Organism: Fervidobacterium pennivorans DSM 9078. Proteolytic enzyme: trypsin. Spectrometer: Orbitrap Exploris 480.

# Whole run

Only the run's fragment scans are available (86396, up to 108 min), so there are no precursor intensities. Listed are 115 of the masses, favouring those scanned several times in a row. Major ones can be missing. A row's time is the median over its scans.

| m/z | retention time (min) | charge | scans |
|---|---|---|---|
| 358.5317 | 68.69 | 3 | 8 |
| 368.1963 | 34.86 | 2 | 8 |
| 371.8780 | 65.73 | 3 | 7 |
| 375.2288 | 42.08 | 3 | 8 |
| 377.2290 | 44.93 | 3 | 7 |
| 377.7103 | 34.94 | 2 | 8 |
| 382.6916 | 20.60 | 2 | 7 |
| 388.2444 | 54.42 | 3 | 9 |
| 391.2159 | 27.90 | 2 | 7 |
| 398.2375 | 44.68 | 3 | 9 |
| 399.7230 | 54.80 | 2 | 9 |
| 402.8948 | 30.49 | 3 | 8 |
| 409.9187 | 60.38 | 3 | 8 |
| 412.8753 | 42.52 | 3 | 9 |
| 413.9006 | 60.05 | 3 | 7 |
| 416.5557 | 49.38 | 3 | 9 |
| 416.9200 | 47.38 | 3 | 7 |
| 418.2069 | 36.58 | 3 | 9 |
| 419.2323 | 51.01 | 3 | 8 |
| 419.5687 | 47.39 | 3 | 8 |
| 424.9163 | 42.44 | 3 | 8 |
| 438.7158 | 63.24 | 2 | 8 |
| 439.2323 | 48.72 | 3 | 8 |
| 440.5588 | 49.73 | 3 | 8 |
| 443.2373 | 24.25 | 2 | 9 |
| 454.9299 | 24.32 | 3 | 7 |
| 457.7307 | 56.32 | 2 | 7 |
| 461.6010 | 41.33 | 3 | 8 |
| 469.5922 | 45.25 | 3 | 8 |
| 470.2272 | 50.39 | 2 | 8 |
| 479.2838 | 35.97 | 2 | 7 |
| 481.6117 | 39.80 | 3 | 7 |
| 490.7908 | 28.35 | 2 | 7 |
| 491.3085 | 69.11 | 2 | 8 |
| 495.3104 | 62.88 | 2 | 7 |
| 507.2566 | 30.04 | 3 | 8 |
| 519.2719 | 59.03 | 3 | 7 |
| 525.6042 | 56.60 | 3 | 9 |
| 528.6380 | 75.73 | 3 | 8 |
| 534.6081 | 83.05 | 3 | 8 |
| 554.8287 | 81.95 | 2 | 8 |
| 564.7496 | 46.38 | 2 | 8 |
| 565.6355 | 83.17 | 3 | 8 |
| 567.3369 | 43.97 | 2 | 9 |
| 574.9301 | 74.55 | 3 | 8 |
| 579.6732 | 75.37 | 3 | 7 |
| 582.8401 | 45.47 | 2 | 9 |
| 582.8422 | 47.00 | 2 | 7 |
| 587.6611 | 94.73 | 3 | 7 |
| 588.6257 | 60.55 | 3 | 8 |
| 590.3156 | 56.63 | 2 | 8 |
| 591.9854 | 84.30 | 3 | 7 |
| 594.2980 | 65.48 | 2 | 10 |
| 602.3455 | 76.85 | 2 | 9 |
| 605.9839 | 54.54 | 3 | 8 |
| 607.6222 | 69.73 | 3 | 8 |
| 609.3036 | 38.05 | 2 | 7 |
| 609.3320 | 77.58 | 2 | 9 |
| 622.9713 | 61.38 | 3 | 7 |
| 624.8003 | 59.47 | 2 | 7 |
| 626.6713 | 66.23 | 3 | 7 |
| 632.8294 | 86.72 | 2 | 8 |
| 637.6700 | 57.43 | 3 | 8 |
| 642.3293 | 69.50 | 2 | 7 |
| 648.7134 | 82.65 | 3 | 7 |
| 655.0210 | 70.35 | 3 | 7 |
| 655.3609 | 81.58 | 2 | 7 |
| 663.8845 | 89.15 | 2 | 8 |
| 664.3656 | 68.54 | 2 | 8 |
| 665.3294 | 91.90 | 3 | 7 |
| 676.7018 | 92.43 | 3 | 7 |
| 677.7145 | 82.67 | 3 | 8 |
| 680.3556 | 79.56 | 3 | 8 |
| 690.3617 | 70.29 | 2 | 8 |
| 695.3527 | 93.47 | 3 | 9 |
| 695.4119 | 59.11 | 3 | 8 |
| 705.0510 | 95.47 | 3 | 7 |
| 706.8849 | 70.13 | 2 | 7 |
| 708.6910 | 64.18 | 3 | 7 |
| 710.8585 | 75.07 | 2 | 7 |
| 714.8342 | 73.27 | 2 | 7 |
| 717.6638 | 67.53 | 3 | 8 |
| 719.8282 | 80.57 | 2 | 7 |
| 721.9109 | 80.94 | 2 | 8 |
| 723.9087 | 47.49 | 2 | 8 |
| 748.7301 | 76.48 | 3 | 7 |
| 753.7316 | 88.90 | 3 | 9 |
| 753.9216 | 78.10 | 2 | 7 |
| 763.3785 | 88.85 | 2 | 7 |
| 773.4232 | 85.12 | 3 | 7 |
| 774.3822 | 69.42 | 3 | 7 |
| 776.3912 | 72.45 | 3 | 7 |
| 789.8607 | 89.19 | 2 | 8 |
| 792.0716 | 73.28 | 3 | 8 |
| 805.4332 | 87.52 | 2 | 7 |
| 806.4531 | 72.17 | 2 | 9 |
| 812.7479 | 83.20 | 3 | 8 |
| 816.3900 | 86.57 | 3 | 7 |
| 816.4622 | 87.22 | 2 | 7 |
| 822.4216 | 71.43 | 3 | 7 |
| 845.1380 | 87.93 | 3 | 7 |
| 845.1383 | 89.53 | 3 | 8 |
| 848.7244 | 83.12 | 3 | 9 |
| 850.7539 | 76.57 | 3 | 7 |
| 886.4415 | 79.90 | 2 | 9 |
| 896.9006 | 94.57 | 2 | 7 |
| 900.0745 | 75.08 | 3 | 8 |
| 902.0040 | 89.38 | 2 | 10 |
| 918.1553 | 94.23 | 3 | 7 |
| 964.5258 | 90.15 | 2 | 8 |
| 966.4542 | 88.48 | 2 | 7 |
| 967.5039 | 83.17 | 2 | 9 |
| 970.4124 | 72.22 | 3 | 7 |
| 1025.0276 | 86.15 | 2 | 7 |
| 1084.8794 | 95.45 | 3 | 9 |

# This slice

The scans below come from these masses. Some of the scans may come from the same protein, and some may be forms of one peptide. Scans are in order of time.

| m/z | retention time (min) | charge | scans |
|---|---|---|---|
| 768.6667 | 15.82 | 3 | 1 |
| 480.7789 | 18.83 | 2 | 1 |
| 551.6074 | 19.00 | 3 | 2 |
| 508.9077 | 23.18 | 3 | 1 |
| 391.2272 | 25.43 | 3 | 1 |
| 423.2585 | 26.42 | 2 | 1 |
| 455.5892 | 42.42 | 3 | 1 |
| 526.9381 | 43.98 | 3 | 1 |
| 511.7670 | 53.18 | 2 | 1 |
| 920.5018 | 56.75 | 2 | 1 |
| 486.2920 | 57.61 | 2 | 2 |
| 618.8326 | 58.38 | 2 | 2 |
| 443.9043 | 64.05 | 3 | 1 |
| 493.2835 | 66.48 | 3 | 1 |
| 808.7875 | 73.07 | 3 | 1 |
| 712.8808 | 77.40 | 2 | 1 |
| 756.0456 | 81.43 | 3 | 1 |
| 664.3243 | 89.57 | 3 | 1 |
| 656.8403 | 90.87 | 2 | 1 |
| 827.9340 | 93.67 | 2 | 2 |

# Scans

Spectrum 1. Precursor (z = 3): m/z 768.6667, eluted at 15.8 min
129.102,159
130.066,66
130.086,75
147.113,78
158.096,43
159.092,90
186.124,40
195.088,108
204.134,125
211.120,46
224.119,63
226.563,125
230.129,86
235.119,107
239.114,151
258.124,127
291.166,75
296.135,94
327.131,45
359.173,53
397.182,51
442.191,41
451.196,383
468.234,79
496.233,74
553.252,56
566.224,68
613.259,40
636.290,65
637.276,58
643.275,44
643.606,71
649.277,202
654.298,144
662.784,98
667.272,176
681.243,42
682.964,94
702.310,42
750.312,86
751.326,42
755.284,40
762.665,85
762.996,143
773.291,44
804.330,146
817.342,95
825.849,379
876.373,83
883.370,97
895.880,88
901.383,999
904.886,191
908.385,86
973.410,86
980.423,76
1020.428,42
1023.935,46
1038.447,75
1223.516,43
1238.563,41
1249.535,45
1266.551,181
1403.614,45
Peptide call: WATHGTPNDTNAHPHTDC(cam)SGK
Match confidence: very high
Source protein: Glutamine--fructose-6-phosphate aminotransferase [isomerizing] (glmS, H9UCB6)
Explained peaks: y1-H2O (129.10) | y1-NH3 (130.09) | y1 (147.11) | imm. W (159.09) | y2-H2O (186.12) | internal-HG (195.09) | y2 (204.13) | internal-TH-CO (211.12) | a2 (230.13) | internal-HP (235.12) | internal-TH (239.11) | b2 (258.12) | y3 (291.17) | internal-THG (296.14) | internal-PND (327.13) | b3 (359.17) | internal-THGT (397.18) | y8-H2O^2 (442.19) | y4 (451.20) | a4 (468.23) | b4 (496.23) | b5 (553.25) | y5 (566.22) | internal-PNDTNA (613.26) | b6-H2O (636.29) | y18^3 (649.28) | b6 (654.30) | y12^2 (662.78) | y6 (667.27) | y19^3 (682.96) | b13^2 (702.31) | parent-H2O^3 (762.67) | parent-NH3^3 (763.00) | y7 (804.33) | y15-NH3^2 (817.34) | y15^2 (825.85) | y16^2 (876.37) | y8-H2O (883.37) | y17-H2O^2 (895.88) | y8 (901.38) | y17^2 (904.89) | y18^2 (973.41) | b9 (980.42) | y9-H2O (1020.43) | y19^2 (1023.94) | y9 (1038.45) | y11 (1223.52) | a12 (1238.56) | b12-NH3 (1249.54) | b12 (1266.55) | b13 (1403.61)

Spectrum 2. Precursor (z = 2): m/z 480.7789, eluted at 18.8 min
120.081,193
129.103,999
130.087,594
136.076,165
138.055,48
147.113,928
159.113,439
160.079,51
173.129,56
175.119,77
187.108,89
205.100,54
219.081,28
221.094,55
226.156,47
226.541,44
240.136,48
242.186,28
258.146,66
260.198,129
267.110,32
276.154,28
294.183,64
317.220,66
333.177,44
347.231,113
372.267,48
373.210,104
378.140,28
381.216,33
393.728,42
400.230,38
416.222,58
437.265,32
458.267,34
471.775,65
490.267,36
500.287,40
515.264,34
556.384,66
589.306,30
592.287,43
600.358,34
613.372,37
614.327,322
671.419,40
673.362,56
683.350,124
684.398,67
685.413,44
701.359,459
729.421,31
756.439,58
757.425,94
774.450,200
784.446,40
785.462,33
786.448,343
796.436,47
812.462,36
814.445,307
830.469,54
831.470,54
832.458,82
Peptide call: SVGRVDSLK
Match confidence: very high
Source protein: Glutamine--fructose-6-phosphate aminotransferase [isomerizing] (glmS, H9UCB6)
Explained peaks: y1-H2O (129.10) | y1-NH3 (130.09) | y1 (147.11) | a2 (159.11) | b2 (187.11) | y2-H2O (242.19) | y2 (260.20) | y3 (347.23) | b4 (400.23) | y8^2 (437.27) | parent-H2O^2 (471.78) | b6 (614.33) | a7 (673.36) | b7-H2O (683.35) | b7 (701.36) | y7-H2O (756.44) | y7-NH3 (757.43) | y7 (774.45) | a8 (786.45) | b8-H2O (796.44) | b8 (814.45)

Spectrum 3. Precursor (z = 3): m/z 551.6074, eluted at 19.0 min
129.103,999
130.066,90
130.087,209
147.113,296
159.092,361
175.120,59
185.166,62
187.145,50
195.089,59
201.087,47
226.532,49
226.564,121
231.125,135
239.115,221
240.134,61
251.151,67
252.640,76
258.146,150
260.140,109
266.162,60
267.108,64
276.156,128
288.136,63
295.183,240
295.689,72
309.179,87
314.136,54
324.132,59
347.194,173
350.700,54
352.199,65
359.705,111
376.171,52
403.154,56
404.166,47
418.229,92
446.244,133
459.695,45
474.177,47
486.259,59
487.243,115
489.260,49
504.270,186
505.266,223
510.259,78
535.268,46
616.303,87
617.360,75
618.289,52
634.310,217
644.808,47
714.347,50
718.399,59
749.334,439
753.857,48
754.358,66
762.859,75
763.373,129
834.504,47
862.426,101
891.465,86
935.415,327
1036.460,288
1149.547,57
Peptide call: KHTHITWDESAAEK
Match confidence: very high
Source protein: Glutamine--fructose-6-phosphate aminotransferase [isomerizing] (glmS, H9UCB6)
Explained peaks: y1-H2O (129.10) | y2-NH3^2 (130.07) | y1-NH3 (130.09) | y1 (147.11) | imm. W (159.09) | internal-AE (201.09) | internal-HT (239.12) | internal-HI (251.15) | b4^2 (252.64) | y2-H2O (258.15) | internal-TW-CO (260.14) | b2 (266.16) | y2 (276.16) | internal-TW (288.14) | b5^2 (309.18) | y3 (347.19) | b6-H2O^2 (350.70) | internal-THI (352.20) | b6^2 (359.71) | internal-HTH (376.17) | y4 (418.23) | y8-NH3^2 (459.70) | b4-H2O (486.26) | b4-NH3 (487.24) | internal-HTHI (489.26) | b4 (504.27) | y5 (505.27) | b8^2 (510.26) | y6-H2O (616.30) | b5 (617.36) | b10^2 (618.29) | y6 (634.31) | b11-H2O^2 (644.81) | b6 (718.40) | y7 (749.33) | b13^2 (753.86) | b13^2 isotope (754.36) | y13^2 (762.86) | y8 (935.42) | y9 (1036.46) | y10 (1149.55)

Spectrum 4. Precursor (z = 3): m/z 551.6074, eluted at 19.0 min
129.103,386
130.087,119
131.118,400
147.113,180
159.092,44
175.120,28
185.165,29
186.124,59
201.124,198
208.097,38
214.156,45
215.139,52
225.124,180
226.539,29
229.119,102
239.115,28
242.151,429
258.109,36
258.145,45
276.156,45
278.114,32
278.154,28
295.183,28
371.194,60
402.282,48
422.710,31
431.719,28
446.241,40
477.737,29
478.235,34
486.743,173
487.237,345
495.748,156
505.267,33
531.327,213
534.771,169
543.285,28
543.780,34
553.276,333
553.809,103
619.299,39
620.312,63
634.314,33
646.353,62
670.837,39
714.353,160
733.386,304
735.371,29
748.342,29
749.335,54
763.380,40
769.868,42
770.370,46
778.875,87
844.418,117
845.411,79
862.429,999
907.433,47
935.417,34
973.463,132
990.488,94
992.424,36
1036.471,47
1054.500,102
Same precursor as scan 3 and at about the same time. The peaks in common include that scan's y1, y2, y5, y6, y7, y8 and y9.
Peptide call: KHTHITWDESAAEK
Match confidence: high
Source protein: Glutamine--fructose-6-phosphate aminotransferase [isomerizing] (glmS, H9UCB6)
Explained peaks: y1-H2O (129.10) | y1-NH3 (130.09) | y1 (147.11) | imm. W (159.09) | y2-H2O (258.15) | y2 (276.16) | b4-NH3 (487.24) | y5 (505.27) | y6 (634.31) | y7 (749.34) | y8 (935.42) | y9 (1036.47)

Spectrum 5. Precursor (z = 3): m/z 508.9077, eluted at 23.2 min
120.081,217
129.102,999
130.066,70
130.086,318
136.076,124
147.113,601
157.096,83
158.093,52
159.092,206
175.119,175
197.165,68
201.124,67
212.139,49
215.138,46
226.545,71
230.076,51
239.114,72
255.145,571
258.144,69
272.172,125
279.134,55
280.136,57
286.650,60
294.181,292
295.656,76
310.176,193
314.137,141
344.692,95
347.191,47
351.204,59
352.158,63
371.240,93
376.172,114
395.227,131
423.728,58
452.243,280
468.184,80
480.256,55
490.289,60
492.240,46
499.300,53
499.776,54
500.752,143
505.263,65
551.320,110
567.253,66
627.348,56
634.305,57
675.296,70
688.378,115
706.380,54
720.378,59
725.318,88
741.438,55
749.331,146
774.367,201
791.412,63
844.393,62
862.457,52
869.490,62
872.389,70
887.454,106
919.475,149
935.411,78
Compared with scan 3, this peptide measures about 128.10 Da lighter. Shared peaks include that scan's y1, y3, y5, y6, y7 and y8. Shifted by that mass, divided by the ion's charge: scan 3's b4 to 376.17 (b3 here), b6^2 to 295.66 (b5^2 here).
Peptide call: HTHITWDESAAEK
Match confidence: very high
Source protein: Glutamine--fructose-6-phosphate aminotransferase [isomerizing] (glmS, H9UCB6)
Explained peaks: y1-H2O (129.10) | y2-NH3^2 (130.07) | y1-NH3 (130.09) | y1 (147.11) | imm. W (159.09) | b2 (239.11) | y2-H2O (258.14) | b5-H2O^2 (286.65) | b5^2 (295.66) | y3 (347.19) | b3 (376.17) | y5 (505.26) | y6 (634.31) | y7 (749.33) | y8 (935.41)
Likely interfering peptide: VGAATETELK/2 at m/z 509.77, with b2 (157.10) | y4 (490.29) | y6 (720.38) | y7 (791.41) | y8 (862.46) | y9 (919.48)

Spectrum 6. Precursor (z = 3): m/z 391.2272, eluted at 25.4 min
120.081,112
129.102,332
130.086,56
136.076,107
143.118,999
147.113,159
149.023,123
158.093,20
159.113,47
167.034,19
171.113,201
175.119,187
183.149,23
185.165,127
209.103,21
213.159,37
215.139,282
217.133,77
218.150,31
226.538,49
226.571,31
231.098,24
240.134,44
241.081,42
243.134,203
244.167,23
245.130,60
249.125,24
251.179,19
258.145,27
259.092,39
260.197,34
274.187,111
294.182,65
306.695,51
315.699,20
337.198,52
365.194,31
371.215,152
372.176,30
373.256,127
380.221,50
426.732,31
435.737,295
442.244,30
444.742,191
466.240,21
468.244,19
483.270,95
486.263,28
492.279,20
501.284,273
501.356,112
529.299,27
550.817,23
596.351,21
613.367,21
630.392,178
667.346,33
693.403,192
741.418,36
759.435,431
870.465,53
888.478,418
Peptide call: AVIEEEKVVR
Match confidence: very high
Source protein: Glutamine--fructose-6-phosphate aminotransferase [isomerizing] (glmS, H9UCB6)
Explained peaks: a2 (143.12) | y1-NH3 (158.09) | b2 (171.11) | y1 (175.12) | internal-VI-CO (185.17) | internal-VI (213.16) | internal-IE-CO (215.14) | internal-EE-CO (231.10) | internal-EK-H2O (240.13) | internal-EE-H2O (241.08) | internal-IE (243.13) | y4^2 (251.18) | internal-EK (258.15) | internal-EE (259.09) | y2 (274.19) | y5-H2O^2 (306.70) | y5^2 (315.70) | y6-H2O^2 (371.22) | internal-IEE (372.18) | y3 (373.26) | y6^2 (380.22) | y7-H2O^2 (435.74) | y7^2 (444.74) | y8-H2O^2 (492.28) | y8^2 (501.28) | y4 (501.36) | y9^2 (550.82) | y5-NH3 (613.37) | y5 (630.39) | y6-H2O (741.42) | y6 (759.44) | y7-H2O (870.47) | y7 (888.48)

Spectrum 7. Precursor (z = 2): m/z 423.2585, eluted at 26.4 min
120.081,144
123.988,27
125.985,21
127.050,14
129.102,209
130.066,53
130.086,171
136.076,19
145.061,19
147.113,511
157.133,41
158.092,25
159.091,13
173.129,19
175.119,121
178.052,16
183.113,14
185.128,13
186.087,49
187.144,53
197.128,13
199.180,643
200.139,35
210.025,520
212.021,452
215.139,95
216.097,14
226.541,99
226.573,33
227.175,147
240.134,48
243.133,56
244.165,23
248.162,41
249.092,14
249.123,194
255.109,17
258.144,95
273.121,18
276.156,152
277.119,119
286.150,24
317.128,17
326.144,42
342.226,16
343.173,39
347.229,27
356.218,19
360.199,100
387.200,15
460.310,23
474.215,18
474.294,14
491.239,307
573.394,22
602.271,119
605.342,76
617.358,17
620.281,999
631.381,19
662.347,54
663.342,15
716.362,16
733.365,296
Peptide call: GSQLIVTK
Match confidence: low
Runners-up: GSQLLVTK - low
These differ only by I and L, which have the same mass.
Source protein: Glutamine--fructose-6-phosphate aminotransferase [isomerizing] (glmS, H9UCB6)
Explained peaks, taking the likeliest candidate: b2-H2O (127.05) | y1-H2O (129.10) | y1-NH3 (130.09) | b2 (145.06) | y1 (147.11) | y2 (248.16) | b3-H2O (255.11) | b3 (273.12) | y6-H2O^2 (342.23) | y3 (347.23) | y4 (460.31) | y5 (573.39)

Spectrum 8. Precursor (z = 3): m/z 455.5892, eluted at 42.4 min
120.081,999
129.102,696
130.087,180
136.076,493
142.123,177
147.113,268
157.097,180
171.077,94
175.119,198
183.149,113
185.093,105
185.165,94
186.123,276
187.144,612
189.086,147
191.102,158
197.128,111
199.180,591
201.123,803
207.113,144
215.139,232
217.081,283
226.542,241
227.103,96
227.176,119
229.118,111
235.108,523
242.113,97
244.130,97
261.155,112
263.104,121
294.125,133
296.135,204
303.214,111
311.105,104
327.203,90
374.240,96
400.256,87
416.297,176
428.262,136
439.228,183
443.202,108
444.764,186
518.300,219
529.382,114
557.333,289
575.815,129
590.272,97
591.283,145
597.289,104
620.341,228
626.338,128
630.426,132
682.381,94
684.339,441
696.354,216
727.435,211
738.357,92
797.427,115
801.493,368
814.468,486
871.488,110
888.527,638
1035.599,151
Peptide call: ITDFSGNTLIRK
Match confidence: very high
Source protein: Glutamine--fructose-6-phosphate aminotransferase [isomerizing] (glmS, H9UCB6)
Explained peaks: imm. F (120.08) | y1-H2O (129.10) | y1-NH3 (130.09) | y1 (147.11) | a2 (187.14) | b2-H2O (197.13) | b2 (215.14) | y2 (303.21) | y3 (416.30) | y8^2 (444.76) | y9^2 (518.30) | y4 (529.38) | y10^2 (575.82) | y11^2 (626.34) | y5 (630.43) | y7 (801.49) | y8 (888.53) | y9 (1035.60)

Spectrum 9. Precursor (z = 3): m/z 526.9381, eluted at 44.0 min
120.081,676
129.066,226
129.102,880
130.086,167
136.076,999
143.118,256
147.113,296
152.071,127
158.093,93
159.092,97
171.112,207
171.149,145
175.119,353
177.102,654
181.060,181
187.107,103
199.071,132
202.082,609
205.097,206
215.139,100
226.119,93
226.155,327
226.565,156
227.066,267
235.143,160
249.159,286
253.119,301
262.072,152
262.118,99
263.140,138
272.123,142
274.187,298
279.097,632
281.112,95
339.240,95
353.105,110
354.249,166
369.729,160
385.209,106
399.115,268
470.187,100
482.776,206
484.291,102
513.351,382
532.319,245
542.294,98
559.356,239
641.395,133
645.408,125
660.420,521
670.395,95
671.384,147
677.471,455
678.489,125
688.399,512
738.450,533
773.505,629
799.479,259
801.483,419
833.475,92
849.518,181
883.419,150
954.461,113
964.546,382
Peptide call: EDGDVVYIEGNKIK
Match confidence: high
Source protein: Glutamine--fructose-6-phosphate aminotransferase [isomerizing] (glmS, H9UCB6)
Explained peaks: y1-H2O (129.10) | y1-NH3 (130.09) | imm. Y (136.08) | y1 (147.11) | b2-H2O (227.07) | internal-GDV (272.12) | b4-H2O (399.12) | y8^2 (482.78) | y5 (559.36) | y6 (688.40) | y7 (801.48) | y8 (964.55)

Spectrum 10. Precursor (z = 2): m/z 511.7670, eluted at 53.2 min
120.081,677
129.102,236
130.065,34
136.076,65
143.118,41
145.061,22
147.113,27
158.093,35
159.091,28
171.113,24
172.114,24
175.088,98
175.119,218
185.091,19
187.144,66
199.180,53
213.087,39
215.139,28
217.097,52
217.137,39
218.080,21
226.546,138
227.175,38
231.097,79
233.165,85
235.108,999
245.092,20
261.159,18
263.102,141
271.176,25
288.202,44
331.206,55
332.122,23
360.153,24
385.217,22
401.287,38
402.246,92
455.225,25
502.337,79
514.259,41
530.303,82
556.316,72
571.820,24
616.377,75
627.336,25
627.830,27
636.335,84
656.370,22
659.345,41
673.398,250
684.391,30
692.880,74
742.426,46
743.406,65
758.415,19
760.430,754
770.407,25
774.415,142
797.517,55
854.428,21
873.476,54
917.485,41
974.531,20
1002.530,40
Peptide call: DFSGNTLIR
Match confidence: very high
Source protein: Glutamine--fructose-6-phosphate aminotransferase [isomerizing] (glmS, H9UCB6)
Explained peaks: imm. F (120.08) | internal-SG (145.06) | y1-NH3 (158.09) | y1 (175.12) | internal-TL-CO (187.14) | internal-LI-CO (199.18) | internal-TL (215.14) | internal-LI (227.18) | a2 (235.11) | b2-H2O (245.09) | b2 (263.10) | y2-NH3 (271.18) | y2 (288.20) | b3-H2O (332.12) | internal-SGNT (360.15) | y3 (401.29) | y4 (502.34) | y5 (616.38) | y6-NH3 (656.37) | y6 (673.40) | y7-H2O (742.43) | y7-NH3 (743.41) | y7 (760.43)

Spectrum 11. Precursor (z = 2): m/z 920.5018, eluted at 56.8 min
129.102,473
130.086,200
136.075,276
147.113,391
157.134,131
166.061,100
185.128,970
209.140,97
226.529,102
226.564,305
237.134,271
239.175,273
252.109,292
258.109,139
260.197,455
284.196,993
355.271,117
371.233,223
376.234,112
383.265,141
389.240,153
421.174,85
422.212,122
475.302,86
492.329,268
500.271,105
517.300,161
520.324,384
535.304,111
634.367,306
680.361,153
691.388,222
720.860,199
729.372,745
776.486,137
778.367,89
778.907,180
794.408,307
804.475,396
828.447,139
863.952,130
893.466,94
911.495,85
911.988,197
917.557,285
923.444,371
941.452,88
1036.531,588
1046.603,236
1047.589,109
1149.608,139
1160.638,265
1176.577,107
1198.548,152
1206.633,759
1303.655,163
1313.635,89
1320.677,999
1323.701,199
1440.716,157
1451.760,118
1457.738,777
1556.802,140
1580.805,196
Peptide call: IAVVHNGIIENYQELK
Match confidence: very high
Source protein: Glutamine--fructose-6-phosphate aminotransferase [isomerizing] (glmS, H9UCB6)
Explained peaks: y1-H2O (129.10) | y1-NH3 (130.09) | imm. Y (136.08) | y1 (147.11) | a2 (157.13) | b2 (185.13) | internal-VH-CO (209.14) | internal-VH (237.13) | internal-HN (252.11) | internal-QE (258.11) | y2 (260.20) | b3 (284.20) | a4 (355.27) | y3-H2O (371.23) | b4 (383.27) | y3 (389.24) | internal-YQE (421.17) | internal-HNGI (422.21) | a5 (492.33) | y4-NH3 (500.27) | y4 (517.30) | b5 (520.32) | b6 (634.37) | y5 (680.36) | b7 (691.39) | y12-NH3^2 (720.86) | y12^2 (729.37) | y13^2 (778.91) | y6 (794.41) | b8 (804.48) | y14^2 (828.45) | y15^2 (863.95) | parent-H2O^2 (911.50) | parent-NH3^2 (911.99) | b9 (917.56) | y7 (923.44) | y8 (1036.53) | b10 (1046.60) | y9 (1149.61) | b11 (1160.64) | y10 (1206.63) | y11-NH3 (1303.66) | y11 (1320.68) | b12 (1323.70) | y12-NH3 (1440.72) | b13 (1451.76) | y12 (1457.74) | y13 (1556.80) | b14 (1580.81)

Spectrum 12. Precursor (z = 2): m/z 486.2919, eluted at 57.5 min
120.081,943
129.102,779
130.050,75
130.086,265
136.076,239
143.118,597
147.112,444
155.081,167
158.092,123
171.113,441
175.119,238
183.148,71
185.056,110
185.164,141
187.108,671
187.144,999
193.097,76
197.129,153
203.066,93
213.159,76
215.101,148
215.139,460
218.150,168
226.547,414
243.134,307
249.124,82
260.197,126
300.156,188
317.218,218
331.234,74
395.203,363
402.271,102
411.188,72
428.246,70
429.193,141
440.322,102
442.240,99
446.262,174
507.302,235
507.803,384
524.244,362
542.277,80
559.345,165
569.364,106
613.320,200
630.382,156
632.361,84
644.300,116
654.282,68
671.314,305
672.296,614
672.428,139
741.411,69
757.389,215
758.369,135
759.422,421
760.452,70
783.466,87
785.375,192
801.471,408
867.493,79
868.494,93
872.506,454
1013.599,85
Peptide call: VAELIEGLK
Match confidence: very high
Source protein: Glutamine--fructose-6-phosphate aminotransferase [isomerizing] (glmS, H9UCB6)
Explained peaks: y1-H2O (129.10) | y1-NH3 (130.09) | a2 (143.12) | y1 (147.11) | b2 (171.11) | y2 (260.20) | b3 (300.16) | y3 (317.22) | y4-H2O (428.25) | y4 (446.26) | y5 (559.35) | y6 (672.43) | y7-H2O (783.47) | y7 (801.47) | y8 (872.51)
Likely interfering peptide: TLEIDALAK/2 at m/z 487.28, with b2 (215.14) | y2 (218.15) | y3 (331.23) | y4 (402.27) | y6 (630.38) | y7 (759.42)

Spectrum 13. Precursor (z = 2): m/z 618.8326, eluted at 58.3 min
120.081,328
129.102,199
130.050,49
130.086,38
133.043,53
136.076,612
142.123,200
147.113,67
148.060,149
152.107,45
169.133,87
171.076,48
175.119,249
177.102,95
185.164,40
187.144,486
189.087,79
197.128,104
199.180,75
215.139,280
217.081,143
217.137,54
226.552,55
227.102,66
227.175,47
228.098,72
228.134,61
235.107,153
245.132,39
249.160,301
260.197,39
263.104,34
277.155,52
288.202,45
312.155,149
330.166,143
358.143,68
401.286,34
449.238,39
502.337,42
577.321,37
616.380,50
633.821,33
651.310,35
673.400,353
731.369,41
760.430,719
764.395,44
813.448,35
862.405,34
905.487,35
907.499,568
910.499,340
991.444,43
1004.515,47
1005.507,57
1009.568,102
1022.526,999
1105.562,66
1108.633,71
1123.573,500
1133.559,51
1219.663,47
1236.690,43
Against scan 8, the neutral mass is about 128.10 Da lighter. Shared peaks include scan 8's b2. Shifted by that mass: that scan's y2 to 175.12 (y1 here), y3 to 288.20 (y2 here), y4 to 401.29 (y3 here), y5 to 502.34 (y4 here), y7 to 673.40 (y6 here).
Peptide call: ITDFSGNTLIR
Match confidence: very high
Source protein: Glutamine--fructose-6-phosphate aminotransferase [isomerizing] (glmS, H9UCB6)
Explained peaks: imm. F (120.08) | y1 (175.12) | a2 (187.14) | internal-TD-CO (189.09) | b2-H2O (197.13) | internal-LI-CO (199.18) | b2 (215.14) | internal-TD (217.08) | internal-LI (227.18) | internal-FS (235.11) | internal-DF (263.10) | y2 (288.20) | b3-H2O (312.16) | b3 (330.17) | y3 (401.29) | y4 (502.34) | y5 (616.38) | y6 (673.40) | y7 (760.43) | y8 (907.50) | y9-H2O (1004.52) | y9-NH3 (1005.51) | y9 (1022.53) | y10-H2O (1105.56) | y10 (1123.57)
Likely interfering peptide: YLGSTVQVVPHVTSEIK/3 at m/z 619.67, with y1 (147.11) | y2 (260.20) | b2 (277.16) | y5 (577.32) | y7 (813.45) | y8 (910.50) | y9 (1009.57) | y10 (1108.63) | y11 (1236.69)

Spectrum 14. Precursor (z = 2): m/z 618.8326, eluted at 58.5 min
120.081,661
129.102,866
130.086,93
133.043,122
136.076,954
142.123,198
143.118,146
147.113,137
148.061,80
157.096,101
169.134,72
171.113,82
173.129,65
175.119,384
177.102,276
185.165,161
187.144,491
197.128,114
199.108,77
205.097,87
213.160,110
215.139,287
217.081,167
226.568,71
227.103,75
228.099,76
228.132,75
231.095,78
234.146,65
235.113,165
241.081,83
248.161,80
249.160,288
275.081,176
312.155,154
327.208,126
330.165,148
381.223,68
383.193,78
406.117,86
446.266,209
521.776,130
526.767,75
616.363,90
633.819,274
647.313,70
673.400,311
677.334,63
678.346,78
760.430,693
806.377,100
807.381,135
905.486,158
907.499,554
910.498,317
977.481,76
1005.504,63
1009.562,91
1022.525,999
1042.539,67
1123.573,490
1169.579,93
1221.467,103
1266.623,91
The same precursor as scan 13 and at about the same time. Shared peaks include that scan's b2, b3, y1, y6, y7, y8, y9 and y10.
Peptide call: ITDFSGNTLIR
Match confidence: very high
Source protein: Glutamine--fructose-6-phosphate aminotransferase [isomerizing] (glmS, H9UCB6)
Explained peaks: imm. F (120.08) | y1 (175.12) | a2 (187.14) | b2-H2O (197.13) | b2 (215.14) | internal-TD (217.08) | b3-H2O (312.16) | b3 (330.17) | y6 (673.40) | y7 (760.43) | y8 (907.50) | y9-NH3 (1005.50) | y9 (1022.53) | y10 (1123.57)

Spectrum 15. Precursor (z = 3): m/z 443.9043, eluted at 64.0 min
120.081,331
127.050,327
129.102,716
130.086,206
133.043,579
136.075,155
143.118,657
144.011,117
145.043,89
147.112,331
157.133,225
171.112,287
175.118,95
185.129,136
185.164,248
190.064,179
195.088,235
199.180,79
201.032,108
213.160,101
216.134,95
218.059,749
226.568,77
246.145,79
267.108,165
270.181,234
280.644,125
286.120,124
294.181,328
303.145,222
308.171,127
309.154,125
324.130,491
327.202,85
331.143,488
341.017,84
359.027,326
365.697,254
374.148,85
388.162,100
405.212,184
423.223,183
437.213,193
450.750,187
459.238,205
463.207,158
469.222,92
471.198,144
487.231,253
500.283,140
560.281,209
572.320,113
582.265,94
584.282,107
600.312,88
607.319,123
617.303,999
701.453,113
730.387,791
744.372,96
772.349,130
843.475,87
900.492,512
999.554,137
Peptide call: C(cam)GIVGIIGHEFK
Match confidence: very high
Source protein: Glutamine--fructose-6-phosphate aminotransferase [isomerizing] (glmS, H9UCB6)
Explained peaks: imm. F (120.08) | y1-H2O (129.10) | y1-NH3 (130.09) | a1 (133.04) | internal-GI-CO (143.12) | y1 (147.11) | internal-GI (171.11) | internal-IV-CO (185.16) | a2 (190.06) | internal-GH (195.09) | internal-IV (213.16) | b2 (218.06) | internal-HE (267.11) | internal-GIV (270.18) | y4^2 (280.64) | y2 (294.18) | a3 (303.15) | internal-IGH (308.17) | y5^2 (309.15) | internal-GHE (324.13) | internal-GIVG (327.20) | b3 (331.14) | y6^2 (365.70) | y3-H2O (405.21) | y3 (423.22) | internal-IGHE (437.21) | y8^2 (450.75) | a5 (459.24) | b5-H2O (469.22) | internal-GHEF (471.20) | b5 (487.23) | y9^2 (500.28) | y4 (560.28) | a6 (572.32) | b6 (600.31) | y5 (617.30) | y6 (730.39) | y7 (843.48) | y8 (900.49) | y9 (999.55)

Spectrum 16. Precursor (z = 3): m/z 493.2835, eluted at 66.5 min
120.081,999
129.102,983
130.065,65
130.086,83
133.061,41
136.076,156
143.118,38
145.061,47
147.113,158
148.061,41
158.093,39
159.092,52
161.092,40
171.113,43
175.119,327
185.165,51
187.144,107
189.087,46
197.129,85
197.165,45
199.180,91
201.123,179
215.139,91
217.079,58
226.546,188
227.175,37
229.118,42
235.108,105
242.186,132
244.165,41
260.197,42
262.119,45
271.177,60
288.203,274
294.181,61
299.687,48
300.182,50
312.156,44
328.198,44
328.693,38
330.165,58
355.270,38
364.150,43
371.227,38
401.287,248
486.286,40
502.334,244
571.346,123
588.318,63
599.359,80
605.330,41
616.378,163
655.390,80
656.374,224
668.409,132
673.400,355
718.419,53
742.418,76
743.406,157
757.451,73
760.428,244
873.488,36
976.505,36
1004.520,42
Compared with scan 13, this peptide measures about 241.18 Da heavier. The peaks in common include that scan's y1, y2, y3, y4, y5, y6 and y7. Moved by the same mass: scan 13's b3 to 571.35 (b5 here).
Peptide call: IKITDFSGNTLIR
Match confidence: very high
Source protein: Glutamine--fructose-6-phosphate aminotransferase [isomerizing] (glmS, H9UCB6)
Explained peaks: imm. F (120.08) | internal-SG (145.06) | y1-NH3 (158.09) | y1 (175.12) | internal-IT-CO (187.14) | internal-IT-H2O (197.13) | internal-LI-CO (199.18) | internal-IT (215.14) | internal-LI (227.18) | internal-FS (235.11) | b2 (242.19) | y2-NH3 (271.18) | y2 (288.20) | y5-H2O^2 (299.69) | y5-NH3^2 (300.18) | internal-ITD-H2O (312.16) | y6-H2O^2 (328.20) | y6-NH3^2 (328.69) | internal-ITD (330.17) | b3 (355.27) | internal-TDF (364.15) | y3 (401.29) | y4 (502.33) | b5 (571.35) | y5 (616.38) | y6-H2O (655.39) | y6-NH3 (656.37) | y6 (673.40) | b6 (718.42) | y7-H2O (742.42) | y7-NH3 (743.41) | y7 (760.43) | b9 (976.51) | y9-H2O (1004.52)

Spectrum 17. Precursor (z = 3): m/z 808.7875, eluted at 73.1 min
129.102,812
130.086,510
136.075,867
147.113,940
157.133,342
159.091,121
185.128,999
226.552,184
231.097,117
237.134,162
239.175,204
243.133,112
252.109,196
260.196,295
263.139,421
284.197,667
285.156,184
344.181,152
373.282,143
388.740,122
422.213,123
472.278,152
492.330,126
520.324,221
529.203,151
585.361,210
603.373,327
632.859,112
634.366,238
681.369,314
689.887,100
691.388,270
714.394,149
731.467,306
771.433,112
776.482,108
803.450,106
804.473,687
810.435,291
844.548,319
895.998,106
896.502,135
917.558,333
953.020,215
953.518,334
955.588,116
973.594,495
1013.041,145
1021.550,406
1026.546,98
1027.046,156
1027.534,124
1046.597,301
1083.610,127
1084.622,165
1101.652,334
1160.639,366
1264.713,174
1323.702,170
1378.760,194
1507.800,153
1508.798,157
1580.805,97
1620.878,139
Relative to scan 11, the neutral mass is about 584.35 Da heavier. The peaks in common include that scan's b8, b9, b10, b11, b12, b14, y1 and y2. Shifted by that mass: scan 11's y3 to 973.59 (y8 here), y4 to 1101.65 (y9 here), y5 to 1264.71 (y10 here), y6 to 1378.76 (y11 here), y7 to 1507.80 (y12 here).
Peptide call: IAVVHNGIIENYQELKTELIK
Match confidence: very high
Source protein: Glutamine--fructose-6-phosphate aminotransferase [isomerizing] (glmS, H9UCB6)
Explained peaks: y1-H2O (129.10) | y1-NH3 (130.09) | imm. Y (136.08) | y1 (147.11) | a2 (157.13) | b2 (185.13) | internal-TE (231.10) | internal-VH (237.13) | internal-IE (243.13) | internal-HN (252.11) | y2 (260.20) | b3 (284.20) | internal-NGI (285.16) | internal-TEL (344.18) | y3 (373.28) | internal-HNGI (422.21) | internal-ELKT (472.28) | a5 (492.33) | b5 (520.32) | y5-H2O (585.36) | y5 (603.37) | y10^2 (632.86) | b6 (634.37) | y11-NH3^2 (681.37) | y11^2 (689.89) | b7 (691.39) | y18^3 (714.39) | y6 (731.47) | a8 (776.48) | b8 (804.47) | y7 (844.55) | y15^2 (896.00) | y15^2 isotope (896.50) | b9 (917.56) | y16^2 (953.02) | y16^2 isotope (953.52) | y8-H2O (955.59) | y8 (973.59) | y17-NH3^2 (1013.04) | y17^2 (1021.55) | b18^2 (1026.55) | b18^2 isotope (1027.05) | b10 (1046.60) | y9-NH3 (1084.62) | y9 (1101.65) | b11 (1160.64) | y10 (1264.71) | b12 (1323.70) | y11 (1378.76) | y12 (1507.80) | y12 isotope (1508.80) | b14 (1580.81) | y13 (1620.88)

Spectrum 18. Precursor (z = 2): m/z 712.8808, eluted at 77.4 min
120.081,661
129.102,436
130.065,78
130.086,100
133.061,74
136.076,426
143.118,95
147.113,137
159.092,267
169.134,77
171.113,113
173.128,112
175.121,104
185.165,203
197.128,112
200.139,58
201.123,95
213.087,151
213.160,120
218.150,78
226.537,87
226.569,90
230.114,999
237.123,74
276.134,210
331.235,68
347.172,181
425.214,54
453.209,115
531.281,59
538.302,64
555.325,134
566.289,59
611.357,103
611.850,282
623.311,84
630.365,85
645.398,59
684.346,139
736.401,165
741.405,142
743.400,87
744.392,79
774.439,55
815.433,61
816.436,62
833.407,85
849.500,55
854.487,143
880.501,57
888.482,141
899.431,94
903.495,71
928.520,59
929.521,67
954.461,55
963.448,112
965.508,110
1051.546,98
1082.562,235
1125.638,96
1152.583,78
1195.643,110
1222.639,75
Peptide call: GAFAIAVIHSDIPN
Match confidence: very high
Source protein: Glutamine--fructose-6-phosphate aminotransferase [isomerizing] (glmS, H9UCB6)
Explained peaks: imm. F (120.08) | y1 (133.06) | y2-NH3 (213.09) | y2 (230.11) | b3 (276.13) | b4 (347.17) | internal-IHSD (453.21) | y10-NH3^2 (531.28) | b7 (630.37) | b9 (880.50) | y9 (965.51) | b11 (1082.56) | b12 (1195.64)

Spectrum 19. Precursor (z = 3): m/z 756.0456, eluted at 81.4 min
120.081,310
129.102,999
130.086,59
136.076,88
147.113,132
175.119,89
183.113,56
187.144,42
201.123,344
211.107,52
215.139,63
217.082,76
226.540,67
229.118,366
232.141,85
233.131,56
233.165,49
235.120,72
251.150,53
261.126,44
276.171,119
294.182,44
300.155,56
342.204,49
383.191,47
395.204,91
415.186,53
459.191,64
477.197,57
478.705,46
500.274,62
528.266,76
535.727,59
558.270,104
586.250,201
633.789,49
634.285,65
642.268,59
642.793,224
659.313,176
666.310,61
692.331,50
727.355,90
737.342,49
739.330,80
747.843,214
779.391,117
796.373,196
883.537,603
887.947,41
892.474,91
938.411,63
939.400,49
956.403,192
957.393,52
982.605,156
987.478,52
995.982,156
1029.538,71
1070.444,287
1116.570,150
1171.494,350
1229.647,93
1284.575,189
Peptide call: FKSETDTEVISHLIEENFK
Match confidence: very high
Source protein: Glutamine--fructose-6-phosphate aminotransferase [isomerizing] (glmS, H9UCB6)
Explained peaks: imm. F (120.08) | y1-H2O (129.10) | y1-NH3 (130.09) | y1 (147.11) | b2 (276.17) | y2 (294.18) | y5 (666.31) | y6 (779.39) | y15^2 (887.95) | y7 (892.47) | b8 (938.41) | y17-NH3^2 (987.48) | y17^2 (995.98) | y8 (1029.54) | y9 (1116.57) | y10 (1229.65)

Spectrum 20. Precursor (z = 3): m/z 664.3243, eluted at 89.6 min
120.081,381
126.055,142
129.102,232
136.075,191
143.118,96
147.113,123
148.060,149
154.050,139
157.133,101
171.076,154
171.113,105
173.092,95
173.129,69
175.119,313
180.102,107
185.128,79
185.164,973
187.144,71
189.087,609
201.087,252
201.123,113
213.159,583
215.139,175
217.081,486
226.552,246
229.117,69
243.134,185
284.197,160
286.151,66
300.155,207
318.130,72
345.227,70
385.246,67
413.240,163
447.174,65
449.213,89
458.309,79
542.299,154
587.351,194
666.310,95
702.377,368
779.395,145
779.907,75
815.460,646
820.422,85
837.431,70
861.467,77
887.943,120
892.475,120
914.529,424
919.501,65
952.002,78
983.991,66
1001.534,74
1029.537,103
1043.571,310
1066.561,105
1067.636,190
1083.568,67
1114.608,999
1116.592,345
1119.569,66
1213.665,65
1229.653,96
Against scan 19, this peptide measures about 275.16 Da lighter. The peaks in common include scan 19's y1, y5, y6, y7, y8, y10 and y15^2.
Peptide call: SETDTEVISHLIEENFK
Match confidence: very high
Source protein: Glutamine--fructose-6-phosphate aminotransferase [isomerizing] (glmS, H9UCB6)
Explained peaks: imm. F (120.08) | y1-H2O (129.10) | y1 (147.11) | a2 (189.09) | b2 (217.08) | b3 (318.13) | internal-ETDT (447.17) | y5 (666.31) | y6 (779.40) | y13^2 (779.91) | y14^2 (837.43) | y15^2 (887.94) | y7 (892.48) | y8 (1029.54) | y10 (1229.65)
Likely interfering peptide: LVAEVIDELGIR/2 at m/z 663.88, with y1 (175.12) | b2 (213.16) | b3 (284.20) | y3 (345.23) | b4 (413.24) | y4 (458.31) | y5 (587.35) | y6 (702.38) | y7 (815.46) | y8 (914.53) | y9 (1043.57) | y10 (1114.61)

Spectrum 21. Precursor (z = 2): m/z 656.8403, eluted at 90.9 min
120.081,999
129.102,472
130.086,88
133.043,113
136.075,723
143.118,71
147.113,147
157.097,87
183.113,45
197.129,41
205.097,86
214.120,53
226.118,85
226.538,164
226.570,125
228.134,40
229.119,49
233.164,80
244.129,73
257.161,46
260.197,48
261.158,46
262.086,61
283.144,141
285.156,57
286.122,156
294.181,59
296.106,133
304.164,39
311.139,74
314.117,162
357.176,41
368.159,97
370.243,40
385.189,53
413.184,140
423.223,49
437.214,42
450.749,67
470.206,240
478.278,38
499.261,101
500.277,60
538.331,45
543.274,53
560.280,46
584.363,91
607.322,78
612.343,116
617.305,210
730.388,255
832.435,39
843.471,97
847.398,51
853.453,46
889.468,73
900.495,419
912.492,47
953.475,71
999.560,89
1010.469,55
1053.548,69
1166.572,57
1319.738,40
Relative to scan 15, this peptide measures about 17.03 Da lighter. Shared peaks include that scan's y3, y4, y5, y6, y7, y8, y8^2 and y9. Moved by the same mass: that scan's b3 to 314.12, b5 to 470.21.
Peptide call: C(pyrocam)GIVGIIGHEFK
Match confidence: moderate
Source protein: Glutamine--fructose-6-phosphate aminotransferase [isomerizing] (glmS, H9UCB6), if the peptide is right
Explained peaks: imm. F (120.08) | y1-H2O (129.10) | y1-NH3 (130.09) | y1 (147.11) | internal-VG (157.10) | a3 (286.12) | y2 (294.18) | b3-H2O (296.11) | b3 (314.12) | a4 (385.19) | b4 (413.18) | y3 (423.22) | internal-IGHE (437.21) | y8^2 (450.75) | b5 (470.21) | y4 (560.28) | y5 (617.31) | y6 (730.39) | y7 (843.47) | y8 (900.50) | y9 (999.56) | b11 (1166.57)

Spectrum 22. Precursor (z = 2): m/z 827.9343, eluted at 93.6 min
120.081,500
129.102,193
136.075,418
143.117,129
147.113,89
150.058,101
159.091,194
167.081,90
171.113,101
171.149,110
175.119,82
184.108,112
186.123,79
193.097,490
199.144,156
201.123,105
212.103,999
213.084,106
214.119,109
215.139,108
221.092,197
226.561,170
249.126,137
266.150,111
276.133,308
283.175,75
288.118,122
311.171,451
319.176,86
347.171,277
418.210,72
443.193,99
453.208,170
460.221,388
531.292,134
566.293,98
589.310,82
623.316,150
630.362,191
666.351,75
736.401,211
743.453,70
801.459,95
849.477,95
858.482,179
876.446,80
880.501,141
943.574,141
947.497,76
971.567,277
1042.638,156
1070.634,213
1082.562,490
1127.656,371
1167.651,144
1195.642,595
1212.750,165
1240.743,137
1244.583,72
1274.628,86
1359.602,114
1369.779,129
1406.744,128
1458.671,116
Compared with scan 18, the neutral mass is about 230.11 Da heavier. The peaks in common include that scan's b3, b4, b7, b9, b11 and b12. Shifted by that mass: that scan's y2 to 460.22 (y4 here).
Peptide call: GAFAIAVIHSDIPNVM
Match confidence: very high
Source protein: Glutamine--fructose-6-phosphate aminotransferase [isomerizing] (glmS, H9UCB6)
Explained peaks: imm. F (120.08) | y1 (150.06) | y2 (249.13) | b3 (276.13) | internal-PNV (311.17) | a4 (319.18) | b4 (347.17) | y4-NH3 (443.19) | internal-IHSD (453.21) | y4 (460.22) | b6 (531.29) | y11-H2O^2 (589.31) | b7 (630.36) | b9 (880.50) | b11 (1082.56) | a12 (1167.65) | b12 (1195.64) | b14 (1406.74)

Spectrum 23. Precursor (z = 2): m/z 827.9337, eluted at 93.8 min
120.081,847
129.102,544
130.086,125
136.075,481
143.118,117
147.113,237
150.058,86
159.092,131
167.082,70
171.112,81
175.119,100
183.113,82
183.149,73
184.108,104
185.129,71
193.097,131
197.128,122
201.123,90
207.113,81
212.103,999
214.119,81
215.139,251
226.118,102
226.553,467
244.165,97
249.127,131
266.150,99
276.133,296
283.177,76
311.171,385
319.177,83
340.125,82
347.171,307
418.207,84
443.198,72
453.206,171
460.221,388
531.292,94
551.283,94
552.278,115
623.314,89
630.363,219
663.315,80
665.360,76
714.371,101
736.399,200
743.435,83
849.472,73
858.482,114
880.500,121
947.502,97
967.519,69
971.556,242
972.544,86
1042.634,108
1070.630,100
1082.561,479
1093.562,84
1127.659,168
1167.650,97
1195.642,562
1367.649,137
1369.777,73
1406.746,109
Same precursor as scan 22 and at about the same time. The peaks in common include that scan's b7, b9, b11, b12, b14, y1, y2 and y4.
Peptide call: GAFAIAVIHSDIPNVM
Match confidence: very high
Source protein: Glutamine--fructose-6-phosphate aminotransferase [isomerizing] (glmS, H9UCB6)
Explained peaks: imm. F (120.08) | y1 (150.06) | y2 (249.13) | b3 (276.13) | internal-PNV (311.17) | a4 (319.18) | internal-HSD (340.13) | b4 (347.17) | y4-NH3 (443.20) | internal-IHSD (453.21) | y4 (460.22) | b6 (531.29) | b7 (630.36) | b8 (743.44) | b9 (880.50) | b11 (1082.56) | a12 (1167.65) | b12 (1195.64) | b14 (1406.75)

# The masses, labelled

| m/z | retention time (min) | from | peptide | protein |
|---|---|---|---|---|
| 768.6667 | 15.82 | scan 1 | WATHGTPNDTNAHPHTDC(cam)SGK | glmS |
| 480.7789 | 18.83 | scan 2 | SVGRVDSLK | glmS |
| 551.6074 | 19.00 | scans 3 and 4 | KHTHITWDESAAEK | glmS |
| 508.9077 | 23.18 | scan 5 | HTHITWDESAAEK | glmS |
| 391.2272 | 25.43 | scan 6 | AVIEEEKVVR | glmS |
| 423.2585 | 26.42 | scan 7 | GSQLIVTK (I or L uncertain) | glmS |
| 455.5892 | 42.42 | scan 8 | ITDFSGNTLIRK | glmS |
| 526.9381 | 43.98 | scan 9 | EDGDVVYIEGNKIK | glmS |
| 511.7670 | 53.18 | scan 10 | DFSGNTLIR | glmS |
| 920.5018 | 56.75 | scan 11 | IAVVHNGIIENYQELK | glmS |
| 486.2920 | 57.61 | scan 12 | VAELIEGLK | glmS |
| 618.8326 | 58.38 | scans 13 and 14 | ITDFSGNTLIR | glmS |
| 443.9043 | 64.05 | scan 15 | C(cam)GIVGIIGHEFK | glmS |
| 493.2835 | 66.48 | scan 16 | IKITDFSGNTLIR | glmS |
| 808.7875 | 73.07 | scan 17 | IAVVHNGIIENYQELKTELIK | glmS |
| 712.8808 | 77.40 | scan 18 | GAFAIAVIHSDIPN | glmS |
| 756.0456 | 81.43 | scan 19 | FKSETDTEVISHLIEENFK | glmS |
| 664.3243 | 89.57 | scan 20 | SETDTEVISHLIEENFK | glmS |
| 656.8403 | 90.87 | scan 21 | C(pyrocam)GIVGIIGHEFK (uncertain) | glmS, if the peptide is right |
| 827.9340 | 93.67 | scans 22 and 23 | GAFAIAVIHSDIPNVM | glmS |

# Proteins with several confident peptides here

- Scans 1, 2, 3, 4, 5, 6, 7, 8, 9, 10, 11, 12, 13, 14, 15, 16, 17, 18, 19, 20, 22 and 23: 19 peptides of Glutamine--fructose-6-phosphate aminotransferase [isomerizing] (glmS, H9UCB6). These scans cover residues 2-22, 39-65, 73-114, 119-137, 153-168 and 206-244 of its 603 residues. Scan 21 may belong here too.